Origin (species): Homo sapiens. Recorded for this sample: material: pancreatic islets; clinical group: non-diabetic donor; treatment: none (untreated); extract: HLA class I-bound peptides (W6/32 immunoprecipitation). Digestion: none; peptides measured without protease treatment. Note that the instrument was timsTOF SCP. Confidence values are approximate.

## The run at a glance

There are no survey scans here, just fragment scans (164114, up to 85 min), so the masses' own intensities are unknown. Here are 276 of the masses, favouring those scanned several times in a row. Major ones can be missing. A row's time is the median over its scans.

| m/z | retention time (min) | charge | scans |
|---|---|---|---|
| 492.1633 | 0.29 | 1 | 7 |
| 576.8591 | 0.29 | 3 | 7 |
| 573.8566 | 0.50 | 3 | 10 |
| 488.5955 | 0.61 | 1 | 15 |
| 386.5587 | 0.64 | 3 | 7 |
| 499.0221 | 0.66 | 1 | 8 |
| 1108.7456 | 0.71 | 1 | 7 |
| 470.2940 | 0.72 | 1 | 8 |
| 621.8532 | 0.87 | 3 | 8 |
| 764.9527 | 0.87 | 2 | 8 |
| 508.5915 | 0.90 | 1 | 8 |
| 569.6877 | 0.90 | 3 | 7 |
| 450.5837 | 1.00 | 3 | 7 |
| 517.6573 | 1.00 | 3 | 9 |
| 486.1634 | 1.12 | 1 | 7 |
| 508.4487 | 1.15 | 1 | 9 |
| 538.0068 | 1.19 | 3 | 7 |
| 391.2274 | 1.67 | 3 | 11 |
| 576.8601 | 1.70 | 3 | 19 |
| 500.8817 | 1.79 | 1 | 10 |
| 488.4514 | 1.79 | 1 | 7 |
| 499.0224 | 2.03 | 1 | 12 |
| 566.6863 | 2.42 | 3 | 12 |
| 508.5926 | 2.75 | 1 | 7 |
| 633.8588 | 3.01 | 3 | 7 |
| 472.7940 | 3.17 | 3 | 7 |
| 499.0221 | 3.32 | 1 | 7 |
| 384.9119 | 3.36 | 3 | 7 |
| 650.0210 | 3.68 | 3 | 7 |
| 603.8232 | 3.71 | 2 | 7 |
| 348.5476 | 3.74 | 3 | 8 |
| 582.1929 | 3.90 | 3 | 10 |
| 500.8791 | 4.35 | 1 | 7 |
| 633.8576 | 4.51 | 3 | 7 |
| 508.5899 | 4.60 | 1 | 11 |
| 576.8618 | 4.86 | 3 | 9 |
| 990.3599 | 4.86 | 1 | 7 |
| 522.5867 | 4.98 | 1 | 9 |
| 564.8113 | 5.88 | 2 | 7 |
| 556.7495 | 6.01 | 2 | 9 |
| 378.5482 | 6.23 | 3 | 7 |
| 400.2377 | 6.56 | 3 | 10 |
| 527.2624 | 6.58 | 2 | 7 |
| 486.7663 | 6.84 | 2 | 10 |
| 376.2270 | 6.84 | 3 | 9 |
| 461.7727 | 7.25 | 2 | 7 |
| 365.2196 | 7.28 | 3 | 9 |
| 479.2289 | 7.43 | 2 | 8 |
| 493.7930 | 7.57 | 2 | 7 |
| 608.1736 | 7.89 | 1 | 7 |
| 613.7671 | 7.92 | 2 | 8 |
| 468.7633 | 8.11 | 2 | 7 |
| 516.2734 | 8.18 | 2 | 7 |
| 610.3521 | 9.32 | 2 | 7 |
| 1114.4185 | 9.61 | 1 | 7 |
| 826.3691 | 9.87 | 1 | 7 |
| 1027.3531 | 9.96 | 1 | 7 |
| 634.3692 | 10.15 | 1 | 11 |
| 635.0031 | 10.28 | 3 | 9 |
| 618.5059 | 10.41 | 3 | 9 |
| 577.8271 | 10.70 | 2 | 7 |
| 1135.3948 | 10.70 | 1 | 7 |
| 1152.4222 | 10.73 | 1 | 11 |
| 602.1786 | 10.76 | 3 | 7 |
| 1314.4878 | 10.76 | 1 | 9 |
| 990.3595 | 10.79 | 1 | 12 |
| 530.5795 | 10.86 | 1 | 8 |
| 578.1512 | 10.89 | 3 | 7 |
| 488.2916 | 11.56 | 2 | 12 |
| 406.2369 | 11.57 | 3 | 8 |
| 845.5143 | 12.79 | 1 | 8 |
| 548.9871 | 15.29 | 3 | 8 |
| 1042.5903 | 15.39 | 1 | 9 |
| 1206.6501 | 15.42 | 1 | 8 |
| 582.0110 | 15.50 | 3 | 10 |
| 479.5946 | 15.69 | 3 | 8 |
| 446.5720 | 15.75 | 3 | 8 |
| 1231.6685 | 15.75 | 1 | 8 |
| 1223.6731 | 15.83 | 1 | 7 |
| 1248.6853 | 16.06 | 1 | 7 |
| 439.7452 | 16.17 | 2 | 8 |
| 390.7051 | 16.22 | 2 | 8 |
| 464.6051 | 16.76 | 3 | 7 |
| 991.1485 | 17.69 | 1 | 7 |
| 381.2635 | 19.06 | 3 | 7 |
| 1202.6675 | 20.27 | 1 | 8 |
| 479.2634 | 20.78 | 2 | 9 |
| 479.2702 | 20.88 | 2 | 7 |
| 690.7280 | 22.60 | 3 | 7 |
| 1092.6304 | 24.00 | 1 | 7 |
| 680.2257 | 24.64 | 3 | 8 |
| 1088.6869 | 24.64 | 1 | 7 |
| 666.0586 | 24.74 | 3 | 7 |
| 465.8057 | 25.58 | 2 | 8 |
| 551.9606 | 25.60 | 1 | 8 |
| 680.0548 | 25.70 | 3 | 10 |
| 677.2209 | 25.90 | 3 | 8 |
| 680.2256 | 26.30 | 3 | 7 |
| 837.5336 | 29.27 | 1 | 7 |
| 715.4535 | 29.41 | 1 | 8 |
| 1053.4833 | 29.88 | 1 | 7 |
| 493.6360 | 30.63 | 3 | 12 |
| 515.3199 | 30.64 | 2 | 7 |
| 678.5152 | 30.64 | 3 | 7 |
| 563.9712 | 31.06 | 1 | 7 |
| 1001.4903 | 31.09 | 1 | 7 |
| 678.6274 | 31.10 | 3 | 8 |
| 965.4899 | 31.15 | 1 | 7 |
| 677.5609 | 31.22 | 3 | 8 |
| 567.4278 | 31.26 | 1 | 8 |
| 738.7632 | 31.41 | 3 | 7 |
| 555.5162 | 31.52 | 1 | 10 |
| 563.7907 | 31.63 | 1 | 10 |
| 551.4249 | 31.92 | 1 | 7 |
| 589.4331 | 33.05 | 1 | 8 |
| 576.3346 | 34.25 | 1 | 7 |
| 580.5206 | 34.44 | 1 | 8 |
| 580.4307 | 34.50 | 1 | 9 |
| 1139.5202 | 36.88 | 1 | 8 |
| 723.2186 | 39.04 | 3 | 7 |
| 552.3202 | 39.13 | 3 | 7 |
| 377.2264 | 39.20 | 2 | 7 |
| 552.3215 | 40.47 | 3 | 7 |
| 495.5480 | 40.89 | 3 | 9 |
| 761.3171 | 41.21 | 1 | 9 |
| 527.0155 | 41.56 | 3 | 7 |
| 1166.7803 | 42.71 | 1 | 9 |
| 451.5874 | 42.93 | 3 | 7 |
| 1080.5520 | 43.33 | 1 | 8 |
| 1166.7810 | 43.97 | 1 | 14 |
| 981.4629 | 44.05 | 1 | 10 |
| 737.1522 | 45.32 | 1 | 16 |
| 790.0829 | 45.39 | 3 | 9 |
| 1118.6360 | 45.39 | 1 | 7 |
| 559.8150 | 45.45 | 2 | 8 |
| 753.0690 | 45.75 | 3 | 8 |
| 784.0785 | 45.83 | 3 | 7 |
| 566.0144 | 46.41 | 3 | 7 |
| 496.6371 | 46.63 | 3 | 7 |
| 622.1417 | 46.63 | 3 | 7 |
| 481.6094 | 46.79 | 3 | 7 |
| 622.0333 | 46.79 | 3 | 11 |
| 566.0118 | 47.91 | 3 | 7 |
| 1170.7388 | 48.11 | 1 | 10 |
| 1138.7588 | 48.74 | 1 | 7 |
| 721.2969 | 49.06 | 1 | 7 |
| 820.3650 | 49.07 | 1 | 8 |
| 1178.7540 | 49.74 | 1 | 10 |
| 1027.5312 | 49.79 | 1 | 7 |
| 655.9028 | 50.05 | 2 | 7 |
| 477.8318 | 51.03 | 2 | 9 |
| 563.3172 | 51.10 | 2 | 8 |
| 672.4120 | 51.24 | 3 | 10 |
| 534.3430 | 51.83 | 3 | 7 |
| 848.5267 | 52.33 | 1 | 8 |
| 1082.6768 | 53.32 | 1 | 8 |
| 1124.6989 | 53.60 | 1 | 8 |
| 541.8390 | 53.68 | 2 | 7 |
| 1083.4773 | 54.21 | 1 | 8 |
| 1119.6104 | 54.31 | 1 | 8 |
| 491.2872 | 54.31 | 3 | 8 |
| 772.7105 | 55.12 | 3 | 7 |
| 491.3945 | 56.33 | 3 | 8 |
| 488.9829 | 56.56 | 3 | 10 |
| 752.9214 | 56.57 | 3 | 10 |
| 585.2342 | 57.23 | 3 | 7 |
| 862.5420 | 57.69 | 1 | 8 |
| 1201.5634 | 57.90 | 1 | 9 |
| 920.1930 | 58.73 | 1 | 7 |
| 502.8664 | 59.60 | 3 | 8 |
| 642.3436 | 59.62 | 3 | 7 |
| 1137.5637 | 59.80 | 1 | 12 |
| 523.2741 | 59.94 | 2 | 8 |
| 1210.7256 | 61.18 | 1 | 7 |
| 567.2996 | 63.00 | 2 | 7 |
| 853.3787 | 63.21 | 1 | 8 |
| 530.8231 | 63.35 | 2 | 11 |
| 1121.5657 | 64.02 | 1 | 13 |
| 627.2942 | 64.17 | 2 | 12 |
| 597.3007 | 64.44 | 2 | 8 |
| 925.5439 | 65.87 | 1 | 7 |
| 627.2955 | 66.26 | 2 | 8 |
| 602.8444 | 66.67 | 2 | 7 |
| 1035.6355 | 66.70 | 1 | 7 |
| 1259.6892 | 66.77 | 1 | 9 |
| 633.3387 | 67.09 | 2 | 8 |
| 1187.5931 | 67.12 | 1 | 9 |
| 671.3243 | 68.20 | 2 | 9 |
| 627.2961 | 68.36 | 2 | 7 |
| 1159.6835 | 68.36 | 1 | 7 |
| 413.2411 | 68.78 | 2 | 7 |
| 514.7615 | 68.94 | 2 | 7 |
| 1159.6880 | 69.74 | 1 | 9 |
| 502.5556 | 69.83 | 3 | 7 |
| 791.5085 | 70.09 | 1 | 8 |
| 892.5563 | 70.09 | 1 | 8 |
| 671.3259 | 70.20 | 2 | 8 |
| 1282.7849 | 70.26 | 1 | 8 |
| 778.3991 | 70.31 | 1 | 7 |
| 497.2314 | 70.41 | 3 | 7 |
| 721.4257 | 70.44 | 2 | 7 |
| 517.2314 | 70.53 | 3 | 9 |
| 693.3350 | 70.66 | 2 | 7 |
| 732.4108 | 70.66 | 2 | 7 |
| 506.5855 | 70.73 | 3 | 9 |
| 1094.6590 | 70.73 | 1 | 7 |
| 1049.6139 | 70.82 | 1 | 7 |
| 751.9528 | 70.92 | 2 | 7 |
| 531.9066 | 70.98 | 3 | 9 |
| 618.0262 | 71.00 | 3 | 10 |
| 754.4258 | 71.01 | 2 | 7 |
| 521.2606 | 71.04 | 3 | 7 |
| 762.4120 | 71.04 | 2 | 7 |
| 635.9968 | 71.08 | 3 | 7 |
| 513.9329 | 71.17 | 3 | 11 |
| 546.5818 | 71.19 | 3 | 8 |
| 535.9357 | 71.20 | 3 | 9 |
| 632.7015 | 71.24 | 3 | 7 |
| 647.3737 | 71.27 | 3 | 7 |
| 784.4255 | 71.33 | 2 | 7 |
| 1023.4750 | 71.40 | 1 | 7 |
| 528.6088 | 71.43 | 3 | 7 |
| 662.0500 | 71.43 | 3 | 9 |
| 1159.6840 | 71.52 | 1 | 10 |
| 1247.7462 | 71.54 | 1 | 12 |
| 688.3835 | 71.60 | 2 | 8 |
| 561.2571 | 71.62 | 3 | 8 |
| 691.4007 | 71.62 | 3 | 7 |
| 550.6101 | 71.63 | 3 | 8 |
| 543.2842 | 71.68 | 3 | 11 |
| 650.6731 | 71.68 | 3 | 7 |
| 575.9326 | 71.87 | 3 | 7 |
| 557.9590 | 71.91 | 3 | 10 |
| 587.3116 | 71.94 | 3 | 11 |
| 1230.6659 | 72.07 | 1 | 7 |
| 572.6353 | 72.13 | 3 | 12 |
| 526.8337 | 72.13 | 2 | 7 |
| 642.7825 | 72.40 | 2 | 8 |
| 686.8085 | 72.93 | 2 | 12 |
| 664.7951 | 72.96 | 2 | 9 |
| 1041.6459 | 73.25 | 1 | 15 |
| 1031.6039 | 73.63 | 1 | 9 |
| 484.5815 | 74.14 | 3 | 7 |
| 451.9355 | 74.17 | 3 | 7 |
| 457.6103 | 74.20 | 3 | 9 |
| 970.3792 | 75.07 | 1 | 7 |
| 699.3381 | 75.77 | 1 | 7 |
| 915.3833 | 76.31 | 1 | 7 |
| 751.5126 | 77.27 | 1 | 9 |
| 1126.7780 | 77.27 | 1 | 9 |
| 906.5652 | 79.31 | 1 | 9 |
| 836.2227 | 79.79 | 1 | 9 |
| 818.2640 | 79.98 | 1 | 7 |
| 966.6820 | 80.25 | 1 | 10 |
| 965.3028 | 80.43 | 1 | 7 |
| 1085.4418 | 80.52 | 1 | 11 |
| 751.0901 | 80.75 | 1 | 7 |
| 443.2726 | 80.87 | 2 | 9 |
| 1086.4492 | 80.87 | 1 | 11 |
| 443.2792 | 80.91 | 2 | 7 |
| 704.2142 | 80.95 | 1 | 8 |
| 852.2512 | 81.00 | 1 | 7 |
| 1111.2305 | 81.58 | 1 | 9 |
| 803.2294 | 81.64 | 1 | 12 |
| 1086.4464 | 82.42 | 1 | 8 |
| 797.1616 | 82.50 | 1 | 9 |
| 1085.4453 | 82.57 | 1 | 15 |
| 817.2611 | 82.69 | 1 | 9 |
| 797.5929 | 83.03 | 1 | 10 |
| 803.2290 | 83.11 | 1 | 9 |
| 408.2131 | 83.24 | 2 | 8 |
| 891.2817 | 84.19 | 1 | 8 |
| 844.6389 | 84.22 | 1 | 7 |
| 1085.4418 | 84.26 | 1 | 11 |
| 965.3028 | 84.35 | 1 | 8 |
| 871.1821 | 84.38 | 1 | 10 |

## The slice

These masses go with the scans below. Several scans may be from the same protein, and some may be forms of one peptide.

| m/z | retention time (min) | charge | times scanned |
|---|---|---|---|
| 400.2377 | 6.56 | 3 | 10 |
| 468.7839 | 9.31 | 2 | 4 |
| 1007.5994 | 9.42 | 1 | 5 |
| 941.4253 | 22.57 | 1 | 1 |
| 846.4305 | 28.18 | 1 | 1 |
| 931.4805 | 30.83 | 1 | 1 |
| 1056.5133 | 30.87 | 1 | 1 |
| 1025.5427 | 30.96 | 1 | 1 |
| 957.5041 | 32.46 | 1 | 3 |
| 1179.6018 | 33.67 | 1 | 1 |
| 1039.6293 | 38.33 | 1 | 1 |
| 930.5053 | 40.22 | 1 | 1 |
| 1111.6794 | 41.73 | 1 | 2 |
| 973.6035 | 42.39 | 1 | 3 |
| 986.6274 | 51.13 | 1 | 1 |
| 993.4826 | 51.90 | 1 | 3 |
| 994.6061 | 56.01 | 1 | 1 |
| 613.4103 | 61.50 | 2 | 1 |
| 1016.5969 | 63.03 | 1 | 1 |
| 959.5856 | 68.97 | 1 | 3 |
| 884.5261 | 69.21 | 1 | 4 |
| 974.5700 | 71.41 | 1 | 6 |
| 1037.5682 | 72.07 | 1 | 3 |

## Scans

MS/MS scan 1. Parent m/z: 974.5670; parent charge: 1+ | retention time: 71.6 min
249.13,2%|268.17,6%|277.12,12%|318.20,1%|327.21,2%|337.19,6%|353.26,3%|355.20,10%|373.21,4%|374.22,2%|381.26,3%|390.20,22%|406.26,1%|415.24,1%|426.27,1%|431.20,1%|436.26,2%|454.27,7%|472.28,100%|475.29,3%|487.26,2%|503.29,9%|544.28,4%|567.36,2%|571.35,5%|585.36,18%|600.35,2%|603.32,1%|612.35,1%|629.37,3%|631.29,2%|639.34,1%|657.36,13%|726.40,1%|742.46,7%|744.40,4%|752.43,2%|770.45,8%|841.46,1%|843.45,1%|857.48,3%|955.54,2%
Fragment annotation: 318.20 is y3, 472.28 is y5, 585.36 is y6, 277.12 is b2, 390.20 is b3, 503.29 is b4, 600.35 is b5, 657.36 is b6, 770.45 is b7, 857.48 is b8, 454.27 is y5-18, 567.36 is y6-18, 639.34 is b6-18, 752.43 is b7-18, 249.13 is a2, 475.29 is a4, 629.37 is a6, 742.46 is a7, 268.17 is int LPG, 355.20 is int PGLS, 381.26 is int ILPG
Proposed peptide: FEILPGLSV
Match confidence: high, 99%
Source protein: NADH dehydrogenase [ubiquinone] 1 alpha subcomplex subunit 1 (NDUFA1, O15239)

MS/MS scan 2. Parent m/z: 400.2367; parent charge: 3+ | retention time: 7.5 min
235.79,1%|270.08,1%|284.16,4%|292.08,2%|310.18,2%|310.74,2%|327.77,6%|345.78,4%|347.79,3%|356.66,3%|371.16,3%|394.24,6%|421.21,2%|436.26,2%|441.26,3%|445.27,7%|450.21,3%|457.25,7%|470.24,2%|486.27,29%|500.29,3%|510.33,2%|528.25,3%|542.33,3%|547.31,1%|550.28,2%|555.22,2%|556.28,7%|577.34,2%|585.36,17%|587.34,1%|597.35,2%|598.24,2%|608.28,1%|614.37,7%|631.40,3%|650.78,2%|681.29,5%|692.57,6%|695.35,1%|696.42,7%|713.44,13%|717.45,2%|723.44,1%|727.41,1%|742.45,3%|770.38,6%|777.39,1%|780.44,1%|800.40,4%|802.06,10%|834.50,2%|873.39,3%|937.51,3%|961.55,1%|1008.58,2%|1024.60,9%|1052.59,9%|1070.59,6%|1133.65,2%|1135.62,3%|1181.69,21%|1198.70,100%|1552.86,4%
Fragment annotation: 310.18 is y2, 457.25 is y3, 585.36 is y4, 713.44 is y5, 486.27 is b4, 614.37 is b5, 742.45 is b6, 445.27 is b7^2+, 1052.59 is b8, 696.42 is y5-17, 1024.60 is y8-18, 597.35 is b5-17, 436.26 is b7-18^2+, 394.24 is prec-18^3+, 1198.70 is prec
Proposed peptide: RTIDKKFYK
Match confidence: fairly high, 85%
Source protein: WASH complex subunit 4 (WASHC4, Q2M389)

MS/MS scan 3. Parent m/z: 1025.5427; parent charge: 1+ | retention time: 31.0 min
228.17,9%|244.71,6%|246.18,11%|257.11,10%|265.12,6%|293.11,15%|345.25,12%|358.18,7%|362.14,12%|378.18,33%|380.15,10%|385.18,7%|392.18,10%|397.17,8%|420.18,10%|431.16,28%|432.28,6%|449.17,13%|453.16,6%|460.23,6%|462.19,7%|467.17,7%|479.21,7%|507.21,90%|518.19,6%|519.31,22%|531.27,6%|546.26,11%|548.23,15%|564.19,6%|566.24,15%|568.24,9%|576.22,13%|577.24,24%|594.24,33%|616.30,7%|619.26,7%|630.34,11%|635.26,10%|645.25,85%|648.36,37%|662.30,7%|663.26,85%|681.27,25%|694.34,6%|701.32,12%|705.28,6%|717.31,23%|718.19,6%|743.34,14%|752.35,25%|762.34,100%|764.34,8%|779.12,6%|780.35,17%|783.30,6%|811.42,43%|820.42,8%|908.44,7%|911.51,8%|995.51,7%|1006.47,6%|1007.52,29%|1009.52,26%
Fragment annotation: 246.18 is y2, 345.25 is y3, 432.28 is y4, 519.31 is y5, 648.36 is y6, 811.42 is y7, 507.21 is b4, 594.24 is b5, 681.27 is b6, 780.35 is b7, 908.44 is b8, 228.17 is y2-18, 630.34 is y6-18, 576.22 is b5-18, 663.26 is b6-18, 762.34 is b7-18, 479.21 is a4, 566.24 is a5, 752.35 is a7, 1007.52 is prec-18, 265.12 is int YE-28, 293.11 is int YE, 380.15 is int YES, 392.18 is int VYE, 467.17 is int YESS
Proposed peptide: DVYESSVKV
Match confidence: fairly high, 90%
Source protein: Mediator of RNA polymerase II transcription subunit 17 (MED17, Q9NVC6)

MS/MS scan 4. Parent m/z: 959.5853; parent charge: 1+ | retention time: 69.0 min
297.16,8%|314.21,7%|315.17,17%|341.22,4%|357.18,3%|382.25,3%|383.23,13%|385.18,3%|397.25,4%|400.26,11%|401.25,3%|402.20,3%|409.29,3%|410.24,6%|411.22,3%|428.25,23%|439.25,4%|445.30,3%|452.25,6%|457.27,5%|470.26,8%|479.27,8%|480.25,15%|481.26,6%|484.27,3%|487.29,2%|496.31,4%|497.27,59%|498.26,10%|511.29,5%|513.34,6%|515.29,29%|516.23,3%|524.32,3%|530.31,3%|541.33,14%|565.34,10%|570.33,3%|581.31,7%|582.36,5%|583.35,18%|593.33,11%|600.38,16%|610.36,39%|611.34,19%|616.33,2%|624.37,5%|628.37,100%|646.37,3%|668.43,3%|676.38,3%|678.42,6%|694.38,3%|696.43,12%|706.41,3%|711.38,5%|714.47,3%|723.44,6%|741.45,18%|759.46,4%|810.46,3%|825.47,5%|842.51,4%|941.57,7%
Fragment annotation: 445.30 is y4, 646.37 is y6, 759.46 is y7, 314.21 is b3, 401.25 is b4, 515.29 is b5, 628.37 is b6, 741.45 is b7, 842.51 is b8, 541.33 is y5-18, 383.23 is b4-18, 497.27 is b5-18, 498.26 is b5-17, 610.36 is b6-18, 611.34 is b6-17, 723.44 is b7-18, 825.47 is b8-17, 487.29 is a5, 600.38 is a6, 941.57 is prec-18, 297.16 is int ISN-18, 315.17 is int ISN, 341.22 is int NLI, 428.25 is int IISN
Proposed peptide: SIISNLITV
Match confidence: fairly high, 95%
Source protein: Exportin-4 (XPO4, Q9C0E2)

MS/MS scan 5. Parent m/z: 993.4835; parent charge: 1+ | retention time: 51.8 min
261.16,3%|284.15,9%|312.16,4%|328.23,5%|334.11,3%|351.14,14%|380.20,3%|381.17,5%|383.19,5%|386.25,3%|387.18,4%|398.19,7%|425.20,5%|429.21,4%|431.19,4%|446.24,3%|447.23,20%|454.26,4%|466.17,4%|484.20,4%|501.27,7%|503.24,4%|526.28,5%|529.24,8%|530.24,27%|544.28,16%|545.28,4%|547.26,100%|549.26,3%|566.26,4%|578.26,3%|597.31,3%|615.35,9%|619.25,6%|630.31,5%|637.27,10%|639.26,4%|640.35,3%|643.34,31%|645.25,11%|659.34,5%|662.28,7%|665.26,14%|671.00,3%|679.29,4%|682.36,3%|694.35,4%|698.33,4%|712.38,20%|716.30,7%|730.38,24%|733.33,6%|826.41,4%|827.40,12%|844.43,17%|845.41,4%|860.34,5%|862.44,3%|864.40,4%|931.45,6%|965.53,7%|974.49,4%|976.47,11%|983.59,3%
Fragment annotation: 351.14 is y3, 547.26 is y5, 662.28 is y6, 733.33 is y7, 261.16 is b2, 447.23 is b4, 544.28 is b5, 643.34 is b6, 730.38 is b7, 844.43 is b8, 529.24 is y5-18, 530.24 is y5-17, 645.25 is y6-17, 716.30 is y7-17, 429.21 is b4-18, 526.28 is b5-18, 712.38 is b7-18, 826.41 is b8-18, 827.40 is b8-17, 615.35 is a6, 976.47 is prec-17, 312.16 is int DPV, 383.19 is int ADPV
Proposed peptide: FLADPVSNM
Match confidence: high, 99%
Source protein: Protein YIF1B (YIF1B, Q5BJH7)

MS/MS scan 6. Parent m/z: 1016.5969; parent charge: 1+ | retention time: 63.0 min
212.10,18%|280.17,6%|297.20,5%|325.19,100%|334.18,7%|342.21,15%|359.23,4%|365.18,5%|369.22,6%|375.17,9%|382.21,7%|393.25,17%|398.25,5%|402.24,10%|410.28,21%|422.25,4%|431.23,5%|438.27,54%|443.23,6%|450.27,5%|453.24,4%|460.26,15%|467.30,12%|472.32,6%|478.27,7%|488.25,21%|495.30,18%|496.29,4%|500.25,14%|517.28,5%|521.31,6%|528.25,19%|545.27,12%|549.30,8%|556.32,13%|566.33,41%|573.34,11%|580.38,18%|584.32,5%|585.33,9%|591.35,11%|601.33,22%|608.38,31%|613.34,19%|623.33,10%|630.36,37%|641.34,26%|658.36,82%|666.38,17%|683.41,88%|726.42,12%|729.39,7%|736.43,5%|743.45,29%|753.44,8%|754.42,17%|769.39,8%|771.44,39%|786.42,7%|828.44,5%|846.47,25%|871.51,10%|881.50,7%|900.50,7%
Fragment annotation: 359.23 is y3, 472.32 is y4, 683.41 is y6, 846.47 is y7, 334.18 is b3, 431.23 is b4, 545.27 is b5, 658.36 is b6, 771.44 is b7, 666.38 is y6-17, 528.25 is b5-17, 641.34 is b6-17, 753.44 is b7-18, 754.42 is b7-17, 881.50 is b8-18, 517.28 is a5, 630.36 is a6, 743.45 is a7, 325.19 is int PNL, 375.17 is int YPN, 438.27 is int PNLI, 488.25 is int LYPN, 566.33 is int PNLIQ
Proposed peptide: GLYPNLIQV
Match confidence: high, 99%
Source protein: ATP-dependent RNA helicase DHX30 (DHX30, Q7L2E3)

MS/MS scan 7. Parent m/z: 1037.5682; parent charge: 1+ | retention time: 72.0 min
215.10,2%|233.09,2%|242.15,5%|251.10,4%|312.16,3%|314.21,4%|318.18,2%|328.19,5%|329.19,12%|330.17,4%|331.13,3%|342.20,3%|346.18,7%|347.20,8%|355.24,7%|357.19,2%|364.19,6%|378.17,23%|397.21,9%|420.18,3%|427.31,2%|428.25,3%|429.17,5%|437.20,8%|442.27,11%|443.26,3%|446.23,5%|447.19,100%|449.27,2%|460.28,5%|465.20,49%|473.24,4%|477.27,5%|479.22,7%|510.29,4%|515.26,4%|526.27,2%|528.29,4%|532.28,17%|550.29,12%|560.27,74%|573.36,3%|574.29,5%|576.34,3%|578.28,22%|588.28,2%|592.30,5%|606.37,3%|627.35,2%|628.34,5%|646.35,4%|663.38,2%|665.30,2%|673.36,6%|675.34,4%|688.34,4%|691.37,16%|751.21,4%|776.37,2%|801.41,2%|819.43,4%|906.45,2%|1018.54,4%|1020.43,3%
Fragment annotation: 347.20 is y3, 460.28 is y4, 573.36 is y5, 215.10 is b2, 378.17 is b3, 465.20 is b4, 578.28 is b5, 691.37 is b6, 819.43 is b7, 906.45 is b8, 329.19 is y3-18, 442.27 is y4-18, 443.26 is y4-17, 447.19 is b4-18, 560.27 is b5-18, 673.36 is b6-18, 801.41 is b7-18, 437.20 is a4, 550.29 is a5, 663.38 is a6, 233.09 is int YS-18, 242.15 is int LQ, 251.10 is int YS, 314.21 is int SIL, 346.18 is int YSI-18, 355.24 is int ILQ, 364.19 is int YSI, 477.27 is int YSIL
Proposed peptide: DVYSILQSI
Match confidence: high, 99%
Source protein: Exostosin-2 (EXT2, Q93063)

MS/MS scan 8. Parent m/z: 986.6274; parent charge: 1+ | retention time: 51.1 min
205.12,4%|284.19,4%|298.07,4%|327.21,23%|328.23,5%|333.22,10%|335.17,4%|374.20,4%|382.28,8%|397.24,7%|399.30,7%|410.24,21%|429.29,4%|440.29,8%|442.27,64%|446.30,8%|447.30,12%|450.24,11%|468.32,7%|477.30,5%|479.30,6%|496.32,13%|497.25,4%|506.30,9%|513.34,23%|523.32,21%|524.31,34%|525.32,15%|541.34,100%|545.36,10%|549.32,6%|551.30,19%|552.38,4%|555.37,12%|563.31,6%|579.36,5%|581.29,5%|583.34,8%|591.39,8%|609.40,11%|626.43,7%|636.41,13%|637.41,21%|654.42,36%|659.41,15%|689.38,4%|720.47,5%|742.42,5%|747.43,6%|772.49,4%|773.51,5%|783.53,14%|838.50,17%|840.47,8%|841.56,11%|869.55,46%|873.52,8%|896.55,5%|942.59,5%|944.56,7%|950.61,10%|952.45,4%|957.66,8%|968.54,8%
Fragment annotation: 205.12 is y2, 333.22 is y3, 446.30 is y4, 545.36 is y5, 659.41 is y6, 772.49 is y7, 328.23 is b3, 442.27 is b4, 541.34 is b5, 654.42 is b6, 869.55 is b8, 523.32 is b5-18, 524.31 is b5-17, 636.41 is b6-18, 637.41 is b6-17, 513.34 is a5, 626.43 is a6, 841.56 is a8, 327.21 is int LNV, 440.29 is int LLNV, 525.32 is b5-17 iso1
Proposed peptide: TLLNVIKSV
Match confidence: high, 99%
Source protein: Inositol 1,4,5-trisphosphate-gated calcium channel ITPR1 (ITPR1, Q14643) (or a close relative)

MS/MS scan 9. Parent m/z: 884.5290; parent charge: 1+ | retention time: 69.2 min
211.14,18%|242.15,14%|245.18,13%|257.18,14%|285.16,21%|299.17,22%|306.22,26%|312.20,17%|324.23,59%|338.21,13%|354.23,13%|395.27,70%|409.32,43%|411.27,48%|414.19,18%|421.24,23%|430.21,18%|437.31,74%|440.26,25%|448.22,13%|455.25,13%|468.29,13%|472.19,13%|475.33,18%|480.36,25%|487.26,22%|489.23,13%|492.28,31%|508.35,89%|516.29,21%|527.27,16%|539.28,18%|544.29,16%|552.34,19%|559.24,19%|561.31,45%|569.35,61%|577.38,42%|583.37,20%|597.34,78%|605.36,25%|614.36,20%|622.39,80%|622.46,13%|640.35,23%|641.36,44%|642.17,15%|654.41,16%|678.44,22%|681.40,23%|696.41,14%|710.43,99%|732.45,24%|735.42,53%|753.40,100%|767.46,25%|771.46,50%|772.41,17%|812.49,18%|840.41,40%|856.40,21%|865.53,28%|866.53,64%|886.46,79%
Fragment annotation: 448.22 is y4, 561.31 is y5, 771.46 is y7, 211.14 is b2, 324.23 is b3, 437.31 is b4, 508.35 is b5, 622.39 is b6, 753.40 is b7, 430.21 is y4-18, 544.29 is y5-17, 605.36 is b6-17, 735.42 is b7-18, 409.32 is a4, 480.36 is a5, 866.53 is prec-18, 299.17 is int IAN, 395.27 is int PIIA, 640.35 is int PIIANM
Proposed peptide: LPIIANMI
Match confidence: fairly high, 95%
Source protein: Armadillo repeat-containing X-linked protein 2 (ARMCX2, Q7L311)

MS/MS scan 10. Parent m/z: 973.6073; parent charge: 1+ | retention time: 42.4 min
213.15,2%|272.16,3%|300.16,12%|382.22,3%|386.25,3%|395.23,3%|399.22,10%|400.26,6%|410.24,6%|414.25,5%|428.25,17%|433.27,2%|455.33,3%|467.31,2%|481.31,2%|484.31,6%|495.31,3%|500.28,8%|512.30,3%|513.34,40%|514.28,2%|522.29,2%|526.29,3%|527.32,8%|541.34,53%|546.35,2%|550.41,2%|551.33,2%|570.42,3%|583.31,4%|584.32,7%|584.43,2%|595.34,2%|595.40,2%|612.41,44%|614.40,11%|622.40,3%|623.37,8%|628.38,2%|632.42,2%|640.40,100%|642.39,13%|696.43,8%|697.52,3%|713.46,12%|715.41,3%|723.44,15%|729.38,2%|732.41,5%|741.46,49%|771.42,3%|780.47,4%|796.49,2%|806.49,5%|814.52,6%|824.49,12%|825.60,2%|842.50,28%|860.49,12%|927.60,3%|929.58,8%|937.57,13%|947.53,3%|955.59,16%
Fragment annotation: 433.27 is y4, 546.35 is y5, 732.41 is y7, 428.25 is b4, 541.34 is b5, 640.40 is b6, 741.46 is b7, 842.50 is b8, 410.24 is b4-18, 622.40 is b6-18, 623.37 is b6-17, 723.44 is b7-18, 824.49 is b8-18, 400.26 is a4, 513.34 is a5, 612.41 is a6, 713.46 is a7, 955.59 is prec-18, 300.16 is int LGE, 399.22 is int GEIV
Proposed peptide: KLGEIVTTI
Match confidence: high, 99%
Source protein: ADP-ribosylation factor 5 (ARF5, P84085) (or a close relative)

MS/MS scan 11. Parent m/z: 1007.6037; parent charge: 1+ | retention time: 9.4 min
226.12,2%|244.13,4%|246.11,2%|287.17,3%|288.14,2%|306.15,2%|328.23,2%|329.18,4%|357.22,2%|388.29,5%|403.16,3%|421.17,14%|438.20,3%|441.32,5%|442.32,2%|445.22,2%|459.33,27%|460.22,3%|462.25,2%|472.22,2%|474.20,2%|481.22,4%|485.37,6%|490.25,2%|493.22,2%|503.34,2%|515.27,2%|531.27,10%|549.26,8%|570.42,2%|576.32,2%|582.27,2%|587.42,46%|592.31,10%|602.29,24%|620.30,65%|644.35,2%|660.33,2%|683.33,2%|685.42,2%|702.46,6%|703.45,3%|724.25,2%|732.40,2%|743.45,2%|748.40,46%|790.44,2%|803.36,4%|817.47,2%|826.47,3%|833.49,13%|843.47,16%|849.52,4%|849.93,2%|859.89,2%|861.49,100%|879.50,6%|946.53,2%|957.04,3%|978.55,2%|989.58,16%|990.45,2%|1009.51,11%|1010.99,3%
Fragment annotation: 388.29 is y3, 459.33 is y4, 587.42 is y5, 702.46 is y6, 849.52 is y7, 306.15 is b3, 421.17 is b4, 549.26 is b5, 620.30 is b6, 748.40 is b7, 861.49 is b8, 441.32 is y4-18, 685.42 is y6-17, 403.16 is b4-18, 531.27 is b5-18, 602.29 is b6-18, 843.47 is b8-18, 592.31 is a6, 833.49 is a8, 989.58 is prec-18, 244.13 is int DK, 328.23 is int KAK, 442.32 is y4-18 iso1
Proposed peptide: ASFDKAKLK
Match confidence: high, 99%
Source protein: Thymosin beta-10 (TMSB10, P63313)

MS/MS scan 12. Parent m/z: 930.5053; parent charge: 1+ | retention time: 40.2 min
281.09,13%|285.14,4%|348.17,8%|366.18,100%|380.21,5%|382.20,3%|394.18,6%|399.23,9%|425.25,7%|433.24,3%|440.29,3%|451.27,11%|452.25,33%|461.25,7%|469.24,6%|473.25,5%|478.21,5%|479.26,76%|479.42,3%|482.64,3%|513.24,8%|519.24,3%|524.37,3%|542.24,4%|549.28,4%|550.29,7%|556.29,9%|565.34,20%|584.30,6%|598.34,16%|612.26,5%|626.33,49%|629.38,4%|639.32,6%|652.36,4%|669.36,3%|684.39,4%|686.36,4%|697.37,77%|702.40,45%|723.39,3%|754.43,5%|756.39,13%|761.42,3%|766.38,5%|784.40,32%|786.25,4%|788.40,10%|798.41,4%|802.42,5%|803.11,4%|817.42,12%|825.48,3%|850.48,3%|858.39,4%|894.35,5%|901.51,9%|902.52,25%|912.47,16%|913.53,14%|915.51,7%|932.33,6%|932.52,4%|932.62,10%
Fragment annotation: 452.25 is y4, 565.34 is y5, 702.40 is y6, 817.42 is y7, 366.18 is b3, 479.26 is b4, 626.33 is b5, 697.37 is b6, 784.40 is b7, 684.39 is y6-18, 461.25 is b4-18, 766.38 is b7-18, 451.27 is a4, 598.34 is a5, 669.36 is a6, 513.24 is int DHIF
Proposed peptide: IDHIFASK
Match confidence: high, 99%
Source protein: Serine/threonine-protein kinase Kist (UHMK1, Q8TAS1)

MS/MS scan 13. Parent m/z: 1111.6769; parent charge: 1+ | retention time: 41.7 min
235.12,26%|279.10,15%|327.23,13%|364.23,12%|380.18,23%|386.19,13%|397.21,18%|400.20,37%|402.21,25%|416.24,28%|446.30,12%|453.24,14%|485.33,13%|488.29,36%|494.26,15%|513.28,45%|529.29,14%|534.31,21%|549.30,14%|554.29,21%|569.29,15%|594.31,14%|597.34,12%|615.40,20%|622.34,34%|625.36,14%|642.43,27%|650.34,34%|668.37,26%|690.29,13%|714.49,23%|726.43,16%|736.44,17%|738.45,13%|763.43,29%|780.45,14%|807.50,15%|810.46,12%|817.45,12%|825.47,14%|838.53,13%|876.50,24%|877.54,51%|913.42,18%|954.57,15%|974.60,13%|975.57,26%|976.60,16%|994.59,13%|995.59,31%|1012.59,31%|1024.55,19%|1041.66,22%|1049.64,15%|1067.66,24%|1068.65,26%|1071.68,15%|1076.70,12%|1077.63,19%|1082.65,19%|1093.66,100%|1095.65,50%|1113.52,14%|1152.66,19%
Fragment annotation: 714.49 is y6, 877.54 is y7, 974.60 is y8, 235.12 is b2, 554.29 is b4, 780.45 is b6, 994.59 is b8, 650.34 is b5-17, 763.43 is b6-17, 876.50 is b7-17, 976.60 is b8-18, 1093.66 is prec-18
Proposed peptide: HPYRLILTV
Match confidence: high, 99%
Source protein: Non-receptor tyrosine-protein kinase TYK2 (TYK2, P29597)

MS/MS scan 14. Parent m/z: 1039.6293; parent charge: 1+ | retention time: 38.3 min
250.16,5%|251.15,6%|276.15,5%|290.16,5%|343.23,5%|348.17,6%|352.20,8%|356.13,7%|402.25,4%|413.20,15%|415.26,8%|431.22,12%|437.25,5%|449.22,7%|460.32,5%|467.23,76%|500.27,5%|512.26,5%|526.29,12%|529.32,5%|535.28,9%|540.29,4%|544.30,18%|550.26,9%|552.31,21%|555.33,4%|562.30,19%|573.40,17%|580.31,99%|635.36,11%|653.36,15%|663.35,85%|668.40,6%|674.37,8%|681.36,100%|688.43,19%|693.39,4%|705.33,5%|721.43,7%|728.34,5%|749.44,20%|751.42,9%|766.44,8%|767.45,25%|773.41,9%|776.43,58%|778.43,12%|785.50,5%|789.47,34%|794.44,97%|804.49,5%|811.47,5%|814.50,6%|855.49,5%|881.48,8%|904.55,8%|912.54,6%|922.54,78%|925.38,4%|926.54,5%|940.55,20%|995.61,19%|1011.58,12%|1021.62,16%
Fragment annotation: 460.32 is y4, 573.40 is y5, 688.43 is y6, 789.47 is y7, 251.15 is b2, 352.20 is b3, 467.23 is b4, 580.31 is b5, 681.36 is b6, 794.44 is b7, 922.54 is b8, 449.22 is b4-18, 562.30 is b5-18, 663.35 is b6-18, 776.43 is b7-18, 552.31 is a5, 653.36 is a6, 766.44 is a7, 1021.62 is prec-18, 343.23 is int TLK, 431.22 is int TDIT
Proposed peptide: HLTDITLKV
Match confidence: high, 99%
Source protein: Lysine--tRNA ligase (KARS1, Q15046)

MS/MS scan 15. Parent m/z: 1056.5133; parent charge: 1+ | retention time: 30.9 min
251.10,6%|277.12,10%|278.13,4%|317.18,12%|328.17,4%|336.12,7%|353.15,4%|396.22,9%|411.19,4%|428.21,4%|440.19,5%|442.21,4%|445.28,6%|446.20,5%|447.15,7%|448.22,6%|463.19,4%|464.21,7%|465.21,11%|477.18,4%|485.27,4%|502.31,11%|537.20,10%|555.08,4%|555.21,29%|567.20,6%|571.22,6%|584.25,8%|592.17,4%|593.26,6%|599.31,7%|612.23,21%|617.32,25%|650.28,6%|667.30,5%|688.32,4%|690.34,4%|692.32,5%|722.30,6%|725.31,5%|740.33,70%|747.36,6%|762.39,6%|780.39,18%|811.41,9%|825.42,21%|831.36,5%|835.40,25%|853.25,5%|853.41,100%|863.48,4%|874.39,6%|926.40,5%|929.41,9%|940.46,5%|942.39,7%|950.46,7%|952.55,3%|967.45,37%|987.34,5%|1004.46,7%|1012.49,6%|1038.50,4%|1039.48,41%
Fragment annotation: 317.18 is y3, 445.28 is y4, 502.31 is y5, 617.32 is y6, 780.39 is y7, 277.12 is b2, 440.19 is b3, 555.21 is b4, 612.23 is b5, 740.33 is b6, 853.41 is b7, 967.45 is b8, 485.27 is y5-17, 599.31 is y6-18, 762.39 is y7-18, 537.20 is b4-18, 835.40 is b7-18, 825.42 is a7, 1038.50 is prec-18, 1039.48 is prec-17, 336.12 is int YDG, 464.21 is int YDGK, 278.13 is b2 iso1
Proposed peptide: FEYDGKINA
Match confidence: high, 99%
Source protein: Neurolysin, mitochondrial (NLN, Q9BYT8)

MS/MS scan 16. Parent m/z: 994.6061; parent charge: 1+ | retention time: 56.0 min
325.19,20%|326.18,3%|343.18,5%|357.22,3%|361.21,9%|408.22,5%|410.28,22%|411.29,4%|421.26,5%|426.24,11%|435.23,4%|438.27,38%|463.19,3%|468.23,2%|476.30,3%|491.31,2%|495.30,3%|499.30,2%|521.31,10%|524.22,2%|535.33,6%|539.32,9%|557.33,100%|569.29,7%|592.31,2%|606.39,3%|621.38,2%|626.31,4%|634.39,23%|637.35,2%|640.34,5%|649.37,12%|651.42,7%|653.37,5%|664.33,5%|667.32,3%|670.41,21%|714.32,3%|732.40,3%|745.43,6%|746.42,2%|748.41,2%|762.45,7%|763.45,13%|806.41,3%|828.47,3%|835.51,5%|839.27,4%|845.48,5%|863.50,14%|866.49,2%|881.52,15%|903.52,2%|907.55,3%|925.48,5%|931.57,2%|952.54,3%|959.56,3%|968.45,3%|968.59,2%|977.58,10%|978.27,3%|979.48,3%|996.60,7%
Fragment annotation: 361.21 is y3, 557.33 is y5, 670.41 is y6, 881.52 is y8, 325.19 is b3, 438.27 is b4, 535.33 is b5, 634.39 is b6, 762.45 is b7, 863.50 is b8, 539.32 is y5-18, 745.43 is b7-17, 845.48 is b8-18, 410.28 is a4, 606.39 is a6, 835.51 is a8, 977.58 is prec-17, 426.24 is int PVQT, 521.31 is int PNIPV, 649.37 is int PNIPVQ
Proposed peptide: LPNIPVQTI
Match confidence: high, 99%
Source protein: Transferrin receptor protein 1 (TFRC, P02786)

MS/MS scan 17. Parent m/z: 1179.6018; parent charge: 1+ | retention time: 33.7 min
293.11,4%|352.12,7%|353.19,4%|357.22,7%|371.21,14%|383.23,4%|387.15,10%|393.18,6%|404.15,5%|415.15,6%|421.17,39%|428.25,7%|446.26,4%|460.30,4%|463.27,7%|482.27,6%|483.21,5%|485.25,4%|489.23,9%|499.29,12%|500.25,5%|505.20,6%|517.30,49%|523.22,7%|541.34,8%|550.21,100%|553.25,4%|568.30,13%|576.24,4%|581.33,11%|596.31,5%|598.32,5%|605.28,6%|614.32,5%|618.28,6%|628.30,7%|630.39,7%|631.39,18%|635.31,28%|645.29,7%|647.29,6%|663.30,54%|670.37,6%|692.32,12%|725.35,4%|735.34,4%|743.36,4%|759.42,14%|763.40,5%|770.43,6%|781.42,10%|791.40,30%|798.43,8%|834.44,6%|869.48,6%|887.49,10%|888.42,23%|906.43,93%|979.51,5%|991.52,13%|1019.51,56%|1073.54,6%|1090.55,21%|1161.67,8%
Fragment annotation: 517.30 is y5, 630.39 is y6, 759.42 is y7, 887.49 is y8, 293.11 is b2, 421.17 is b3, 550.21 is b4, 663.30 is b5, 791.40 is b6, 906.43 is b7, 1019.51 is b8, 1090.55 is b9, 499.29 is y5-18, 869.48 is y8-18, 645.29 is b5-18, 888.42 is b7-18, 1073.54 is b9-17, 393.18 is a3, 635.31 is a5, 763.40 is a6, 991.52 is a8, 357.22 is int LKD, 387.15 is int EQE, 428.25 is int KDLA
Proposed peptide: YEQELKDLAA
Match confidence: high, 99%
Source protein: Keratin, type II cytoskeletal 80 (KRT80, Q6KB66) (or a close relative), a common contaminant

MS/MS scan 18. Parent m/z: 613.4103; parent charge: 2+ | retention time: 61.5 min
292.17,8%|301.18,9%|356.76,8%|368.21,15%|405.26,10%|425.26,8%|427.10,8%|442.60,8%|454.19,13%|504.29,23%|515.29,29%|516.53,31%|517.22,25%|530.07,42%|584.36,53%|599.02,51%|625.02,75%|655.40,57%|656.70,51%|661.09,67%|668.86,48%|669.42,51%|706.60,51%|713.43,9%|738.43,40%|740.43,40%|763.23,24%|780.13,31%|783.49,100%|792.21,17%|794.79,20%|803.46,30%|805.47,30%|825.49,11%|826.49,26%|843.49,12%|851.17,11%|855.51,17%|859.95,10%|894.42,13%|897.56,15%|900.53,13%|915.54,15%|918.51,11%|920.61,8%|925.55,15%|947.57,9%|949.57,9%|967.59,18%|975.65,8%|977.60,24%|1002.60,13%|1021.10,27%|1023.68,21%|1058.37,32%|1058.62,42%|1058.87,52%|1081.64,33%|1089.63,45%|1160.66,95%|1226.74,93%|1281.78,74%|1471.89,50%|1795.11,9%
Fragment annotation: none
Proposed peptide: not identified

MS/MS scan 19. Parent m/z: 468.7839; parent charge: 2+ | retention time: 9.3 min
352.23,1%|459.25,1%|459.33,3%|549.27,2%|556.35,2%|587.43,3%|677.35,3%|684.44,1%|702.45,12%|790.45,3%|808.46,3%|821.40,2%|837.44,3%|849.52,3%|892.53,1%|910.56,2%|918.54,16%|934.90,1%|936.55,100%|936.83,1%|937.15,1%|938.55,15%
Against scan 11, this peptide measures about 71.04 Da lighter. The peaks in common include scan 11's y4, y5, y6 and y7. Moved by the same mass: that scan's b6 to 549.27 (b5 here), b8 to 790.45 (b7 here).
Fragment annotation: 459.33 is y4, 587.43 is y5, 702.45 is y6, 849.52 is y7, 549.27 is b5, 790.45 is b7, 684.44 is y6-18, 936.55 is prec
Proposed peptide: SFDKAKLK
Match confidence: high, 99%
Source protein: Thymosin beta-10 (TMSB10, P63313)

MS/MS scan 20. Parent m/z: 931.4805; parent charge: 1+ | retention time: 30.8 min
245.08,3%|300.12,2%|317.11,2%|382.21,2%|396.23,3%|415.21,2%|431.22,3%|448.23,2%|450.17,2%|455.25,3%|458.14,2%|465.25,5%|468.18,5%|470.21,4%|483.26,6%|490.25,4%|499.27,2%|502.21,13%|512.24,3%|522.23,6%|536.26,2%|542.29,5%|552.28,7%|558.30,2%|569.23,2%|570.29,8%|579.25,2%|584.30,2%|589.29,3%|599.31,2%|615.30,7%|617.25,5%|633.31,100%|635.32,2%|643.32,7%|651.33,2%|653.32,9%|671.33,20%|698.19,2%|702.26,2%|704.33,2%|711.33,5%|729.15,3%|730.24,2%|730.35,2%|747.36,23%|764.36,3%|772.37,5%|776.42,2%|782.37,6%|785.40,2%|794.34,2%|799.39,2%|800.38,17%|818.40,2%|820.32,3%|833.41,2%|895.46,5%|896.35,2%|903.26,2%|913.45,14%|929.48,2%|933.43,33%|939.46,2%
Fragment annotation: 536.26 is y5, 633.31 is y6, 747.36 is y7, 818.40 is y8, 396.23 is b4, 483.26 is b5, 570.29 is b6, 671.33 is b7, 800.38 is b8, 431.22 is y4-18, 615.30 is y6-18, 730.35 is y7-17, 465.25 is b5-18, 552.28 is b6-18, 653.32 is b7-18, 782.37 is b8-18, 542.29 is a6, 913.45 is prec-18, 502.21 is int PSSTE
Proposed peptide: IANPSSTEI
Match confidence: high, 99%
Source protein: Myoneurin (MYNN, Q9NPC7)

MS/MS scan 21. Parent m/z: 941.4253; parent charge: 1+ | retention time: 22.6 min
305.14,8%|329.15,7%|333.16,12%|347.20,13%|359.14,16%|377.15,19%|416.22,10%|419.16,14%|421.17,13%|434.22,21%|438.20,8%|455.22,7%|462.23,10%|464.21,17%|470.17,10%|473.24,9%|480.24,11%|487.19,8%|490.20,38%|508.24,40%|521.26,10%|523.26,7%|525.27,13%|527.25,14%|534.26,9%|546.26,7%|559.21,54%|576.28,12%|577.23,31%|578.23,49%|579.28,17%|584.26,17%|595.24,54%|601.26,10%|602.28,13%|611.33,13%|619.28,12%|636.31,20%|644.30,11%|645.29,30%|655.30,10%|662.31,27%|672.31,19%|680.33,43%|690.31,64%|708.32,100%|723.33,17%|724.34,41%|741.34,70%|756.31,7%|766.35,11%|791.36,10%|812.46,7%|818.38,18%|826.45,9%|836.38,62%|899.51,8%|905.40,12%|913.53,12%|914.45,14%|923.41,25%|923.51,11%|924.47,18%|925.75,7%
Fragment annotation: 347.20 is y3, 434.22 is y4, 521.26 is y5, 741.34 is y7, 421.17 is b4, 595.24 is b6, 708.32 is b7, 836.38 is b8, 416.22 is y4-18, 723.33 is y7-18, 490.20 is b5-18, 577.23 is b6-18, 690.31 is b7-18, 818.38 is b8-18, 680.33 is a7, 923.41 is prec-18
Proposed peptide: AEYGSSLQS
Match confidence: fairly high, 95%
Source protein: Keratin, type II cytoskeletal 80 (KRT80, Q6KB66) (or a close relative), a common contaminant

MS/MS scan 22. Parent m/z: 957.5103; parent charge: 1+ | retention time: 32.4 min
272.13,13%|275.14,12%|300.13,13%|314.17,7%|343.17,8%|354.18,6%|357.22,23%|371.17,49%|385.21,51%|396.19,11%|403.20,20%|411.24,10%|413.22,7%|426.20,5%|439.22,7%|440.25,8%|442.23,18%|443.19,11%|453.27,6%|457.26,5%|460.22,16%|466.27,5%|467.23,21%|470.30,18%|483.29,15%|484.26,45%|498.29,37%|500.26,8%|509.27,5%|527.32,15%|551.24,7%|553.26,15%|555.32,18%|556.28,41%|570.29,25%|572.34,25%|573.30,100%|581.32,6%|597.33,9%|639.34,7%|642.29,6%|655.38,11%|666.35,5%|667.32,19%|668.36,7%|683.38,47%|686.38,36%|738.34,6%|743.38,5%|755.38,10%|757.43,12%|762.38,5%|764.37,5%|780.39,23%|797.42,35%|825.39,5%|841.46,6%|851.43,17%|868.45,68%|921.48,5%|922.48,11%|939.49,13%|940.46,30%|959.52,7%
Fragment annotation: 275.14 is y3, 403.20 is y4, 460.22 is y5, 573.30 is y6, 686.38 is y7, 757.43 is y8, 272.13 is b3, 385.21 is b4, 498.29 is b5, 555.32 is b6, 683.38 is b7, 797.42 is b8, 868.45 is b9, 443.19 is y5-17, 556.28 is y6-17, 666.35 is b7-17, 780.39 is b8-17, 851.43 is b9-17, 357.22 is a4, 470.30 is a5, 527.32 is a6, 655.38 is a7, 939.49 is prec-18, 300.13 is int GQN, 314.17 is int EAI, 371.17 is int GQNA, 413.22 is int LGQN
Proposed peptide: AEAILGQNAA
Match confidence: high, 99%
Source protein: Replication protein A 70 kDa DNA-binding subunit (RPA1, P27694)

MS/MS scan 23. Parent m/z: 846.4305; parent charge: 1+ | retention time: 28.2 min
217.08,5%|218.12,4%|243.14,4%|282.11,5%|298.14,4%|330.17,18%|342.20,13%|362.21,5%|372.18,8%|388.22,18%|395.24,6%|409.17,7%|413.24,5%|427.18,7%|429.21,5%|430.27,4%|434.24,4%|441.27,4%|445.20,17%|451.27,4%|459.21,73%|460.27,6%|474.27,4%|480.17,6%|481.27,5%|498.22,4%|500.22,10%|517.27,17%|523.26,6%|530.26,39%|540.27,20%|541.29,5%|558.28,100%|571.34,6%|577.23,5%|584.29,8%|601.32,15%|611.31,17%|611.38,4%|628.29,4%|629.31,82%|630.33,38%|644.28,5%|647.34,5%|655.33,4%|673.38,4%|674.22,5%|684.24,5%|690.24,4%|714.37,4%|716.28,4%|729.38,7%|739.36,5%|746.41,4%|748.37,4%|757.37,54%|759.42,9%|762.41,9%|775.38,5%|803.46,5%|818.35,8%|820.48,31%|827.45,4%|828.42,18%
Fragment annotation: 218.12 is y2, 388.22 is y4, 517.27 is y5, 630.33 is y6, 217.08 is b2, 330.17 is b3, 459.21 is b4, 558.28 is b5, 629.31 is b6, 757.37 is b7, 500.22 is y5-17, 540.27 is b5-18, 611.31 is b6-18, 739.36 is b7-18, 601.32 is a6, 729.38 is a7, 828.42 is prec-18, 243.14 is int EI, 342.20 is int IEV, 372.18 is int EIE, 413.24 is int IEVA
Proposed peptide: SEIEVAQA
Match confidence: high, 99%
Source protein: Microtubule-associated protein 4 (MAP4, P27816)

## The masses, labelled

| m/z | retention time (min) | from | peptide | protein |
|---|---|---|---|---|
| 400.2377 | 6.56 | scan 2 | RTIDKKFYK | WASHC4 |
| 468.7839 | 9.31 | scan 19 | SFDKAKLK | TMSB10 |
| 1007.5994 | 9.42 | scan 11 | ASFDKAKLK | TMSB10 |
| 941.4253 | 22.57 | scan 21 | AEYGSSLQS | KRT80 (or a close relative), a contaminant |
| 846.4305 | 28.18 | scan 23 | SEIEVAQA | MAP4 |
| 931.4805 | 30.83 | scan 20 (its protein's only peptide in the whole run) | IANPSSTEI | MYNN (rests on one peptide) |
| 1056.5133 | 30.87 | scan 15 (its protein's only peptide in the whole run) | FEYDGKINA | NLN (rests on one peptide) |
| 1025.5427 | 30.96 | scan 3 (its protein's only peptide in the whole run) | DVYESSVKV | MED17 (rests on one peptide) |
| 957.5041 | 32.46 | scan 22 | AEAILGQNAA | RPA1 |
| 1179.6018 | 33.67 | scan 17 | YEQELKDLAA | KRT80 (or a close relative), a contaminant |
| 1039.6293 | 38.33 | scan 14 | HLTDITLKV | KARS1 |
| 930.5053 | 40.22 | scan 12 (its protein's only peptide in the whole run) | IDHIFASK | UHMK1 (rests on one peptide) |
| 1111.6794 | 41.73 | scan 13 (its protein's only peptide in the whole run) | HPYRLILTV | TYK2 (rests on one peptide) |
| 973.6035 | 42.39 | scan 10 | KLGEIVTTI | ARF5 (or a close relative) |
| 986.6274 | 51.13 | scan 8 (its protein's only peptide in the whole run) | TLLNVIKSV | ITPR1 (or a close relative) (rests on one peptide) |
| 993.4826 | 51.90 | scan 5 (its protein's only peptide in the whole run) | FLADPVSNM | YIF1B (rests on one peptide) |
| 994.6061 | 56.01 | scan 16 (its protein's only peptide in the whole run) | LPNIPVQTI | TFRC (rests on one peptide) |
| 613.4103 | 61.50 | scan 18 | not assigned | - |
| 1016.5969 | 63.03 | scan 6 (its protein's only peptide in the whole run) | GLYPNLIQV | DHX30 (rests on one peptide) |
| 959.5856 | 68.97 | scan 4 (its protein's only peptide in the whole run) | SIISNLITV | XPO4 (rests on one peptide) |
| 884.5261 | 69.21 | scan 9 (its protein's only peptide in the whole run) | LPIIANMI | ARMCX2 (rests on one peptide) |
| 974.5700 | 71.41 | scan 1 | FEILPGLSV | NDUFA1 |
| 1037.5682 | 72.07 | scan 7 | DVYSILQSI | EXT2 |

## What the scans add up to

- Scans 11 and 19: 2 peptides of Thymosin beta-10 (TMSB10, P63313). These scans cover residues 11-19 of its 44 residues.
- Scans 17 and 21: 2 peptides of Keratin, type II cytoskeletal 80 (KRT80, Q6KB66), a common contaminant. These scans cover residues 220-229 and 286-294 of its 452 residues.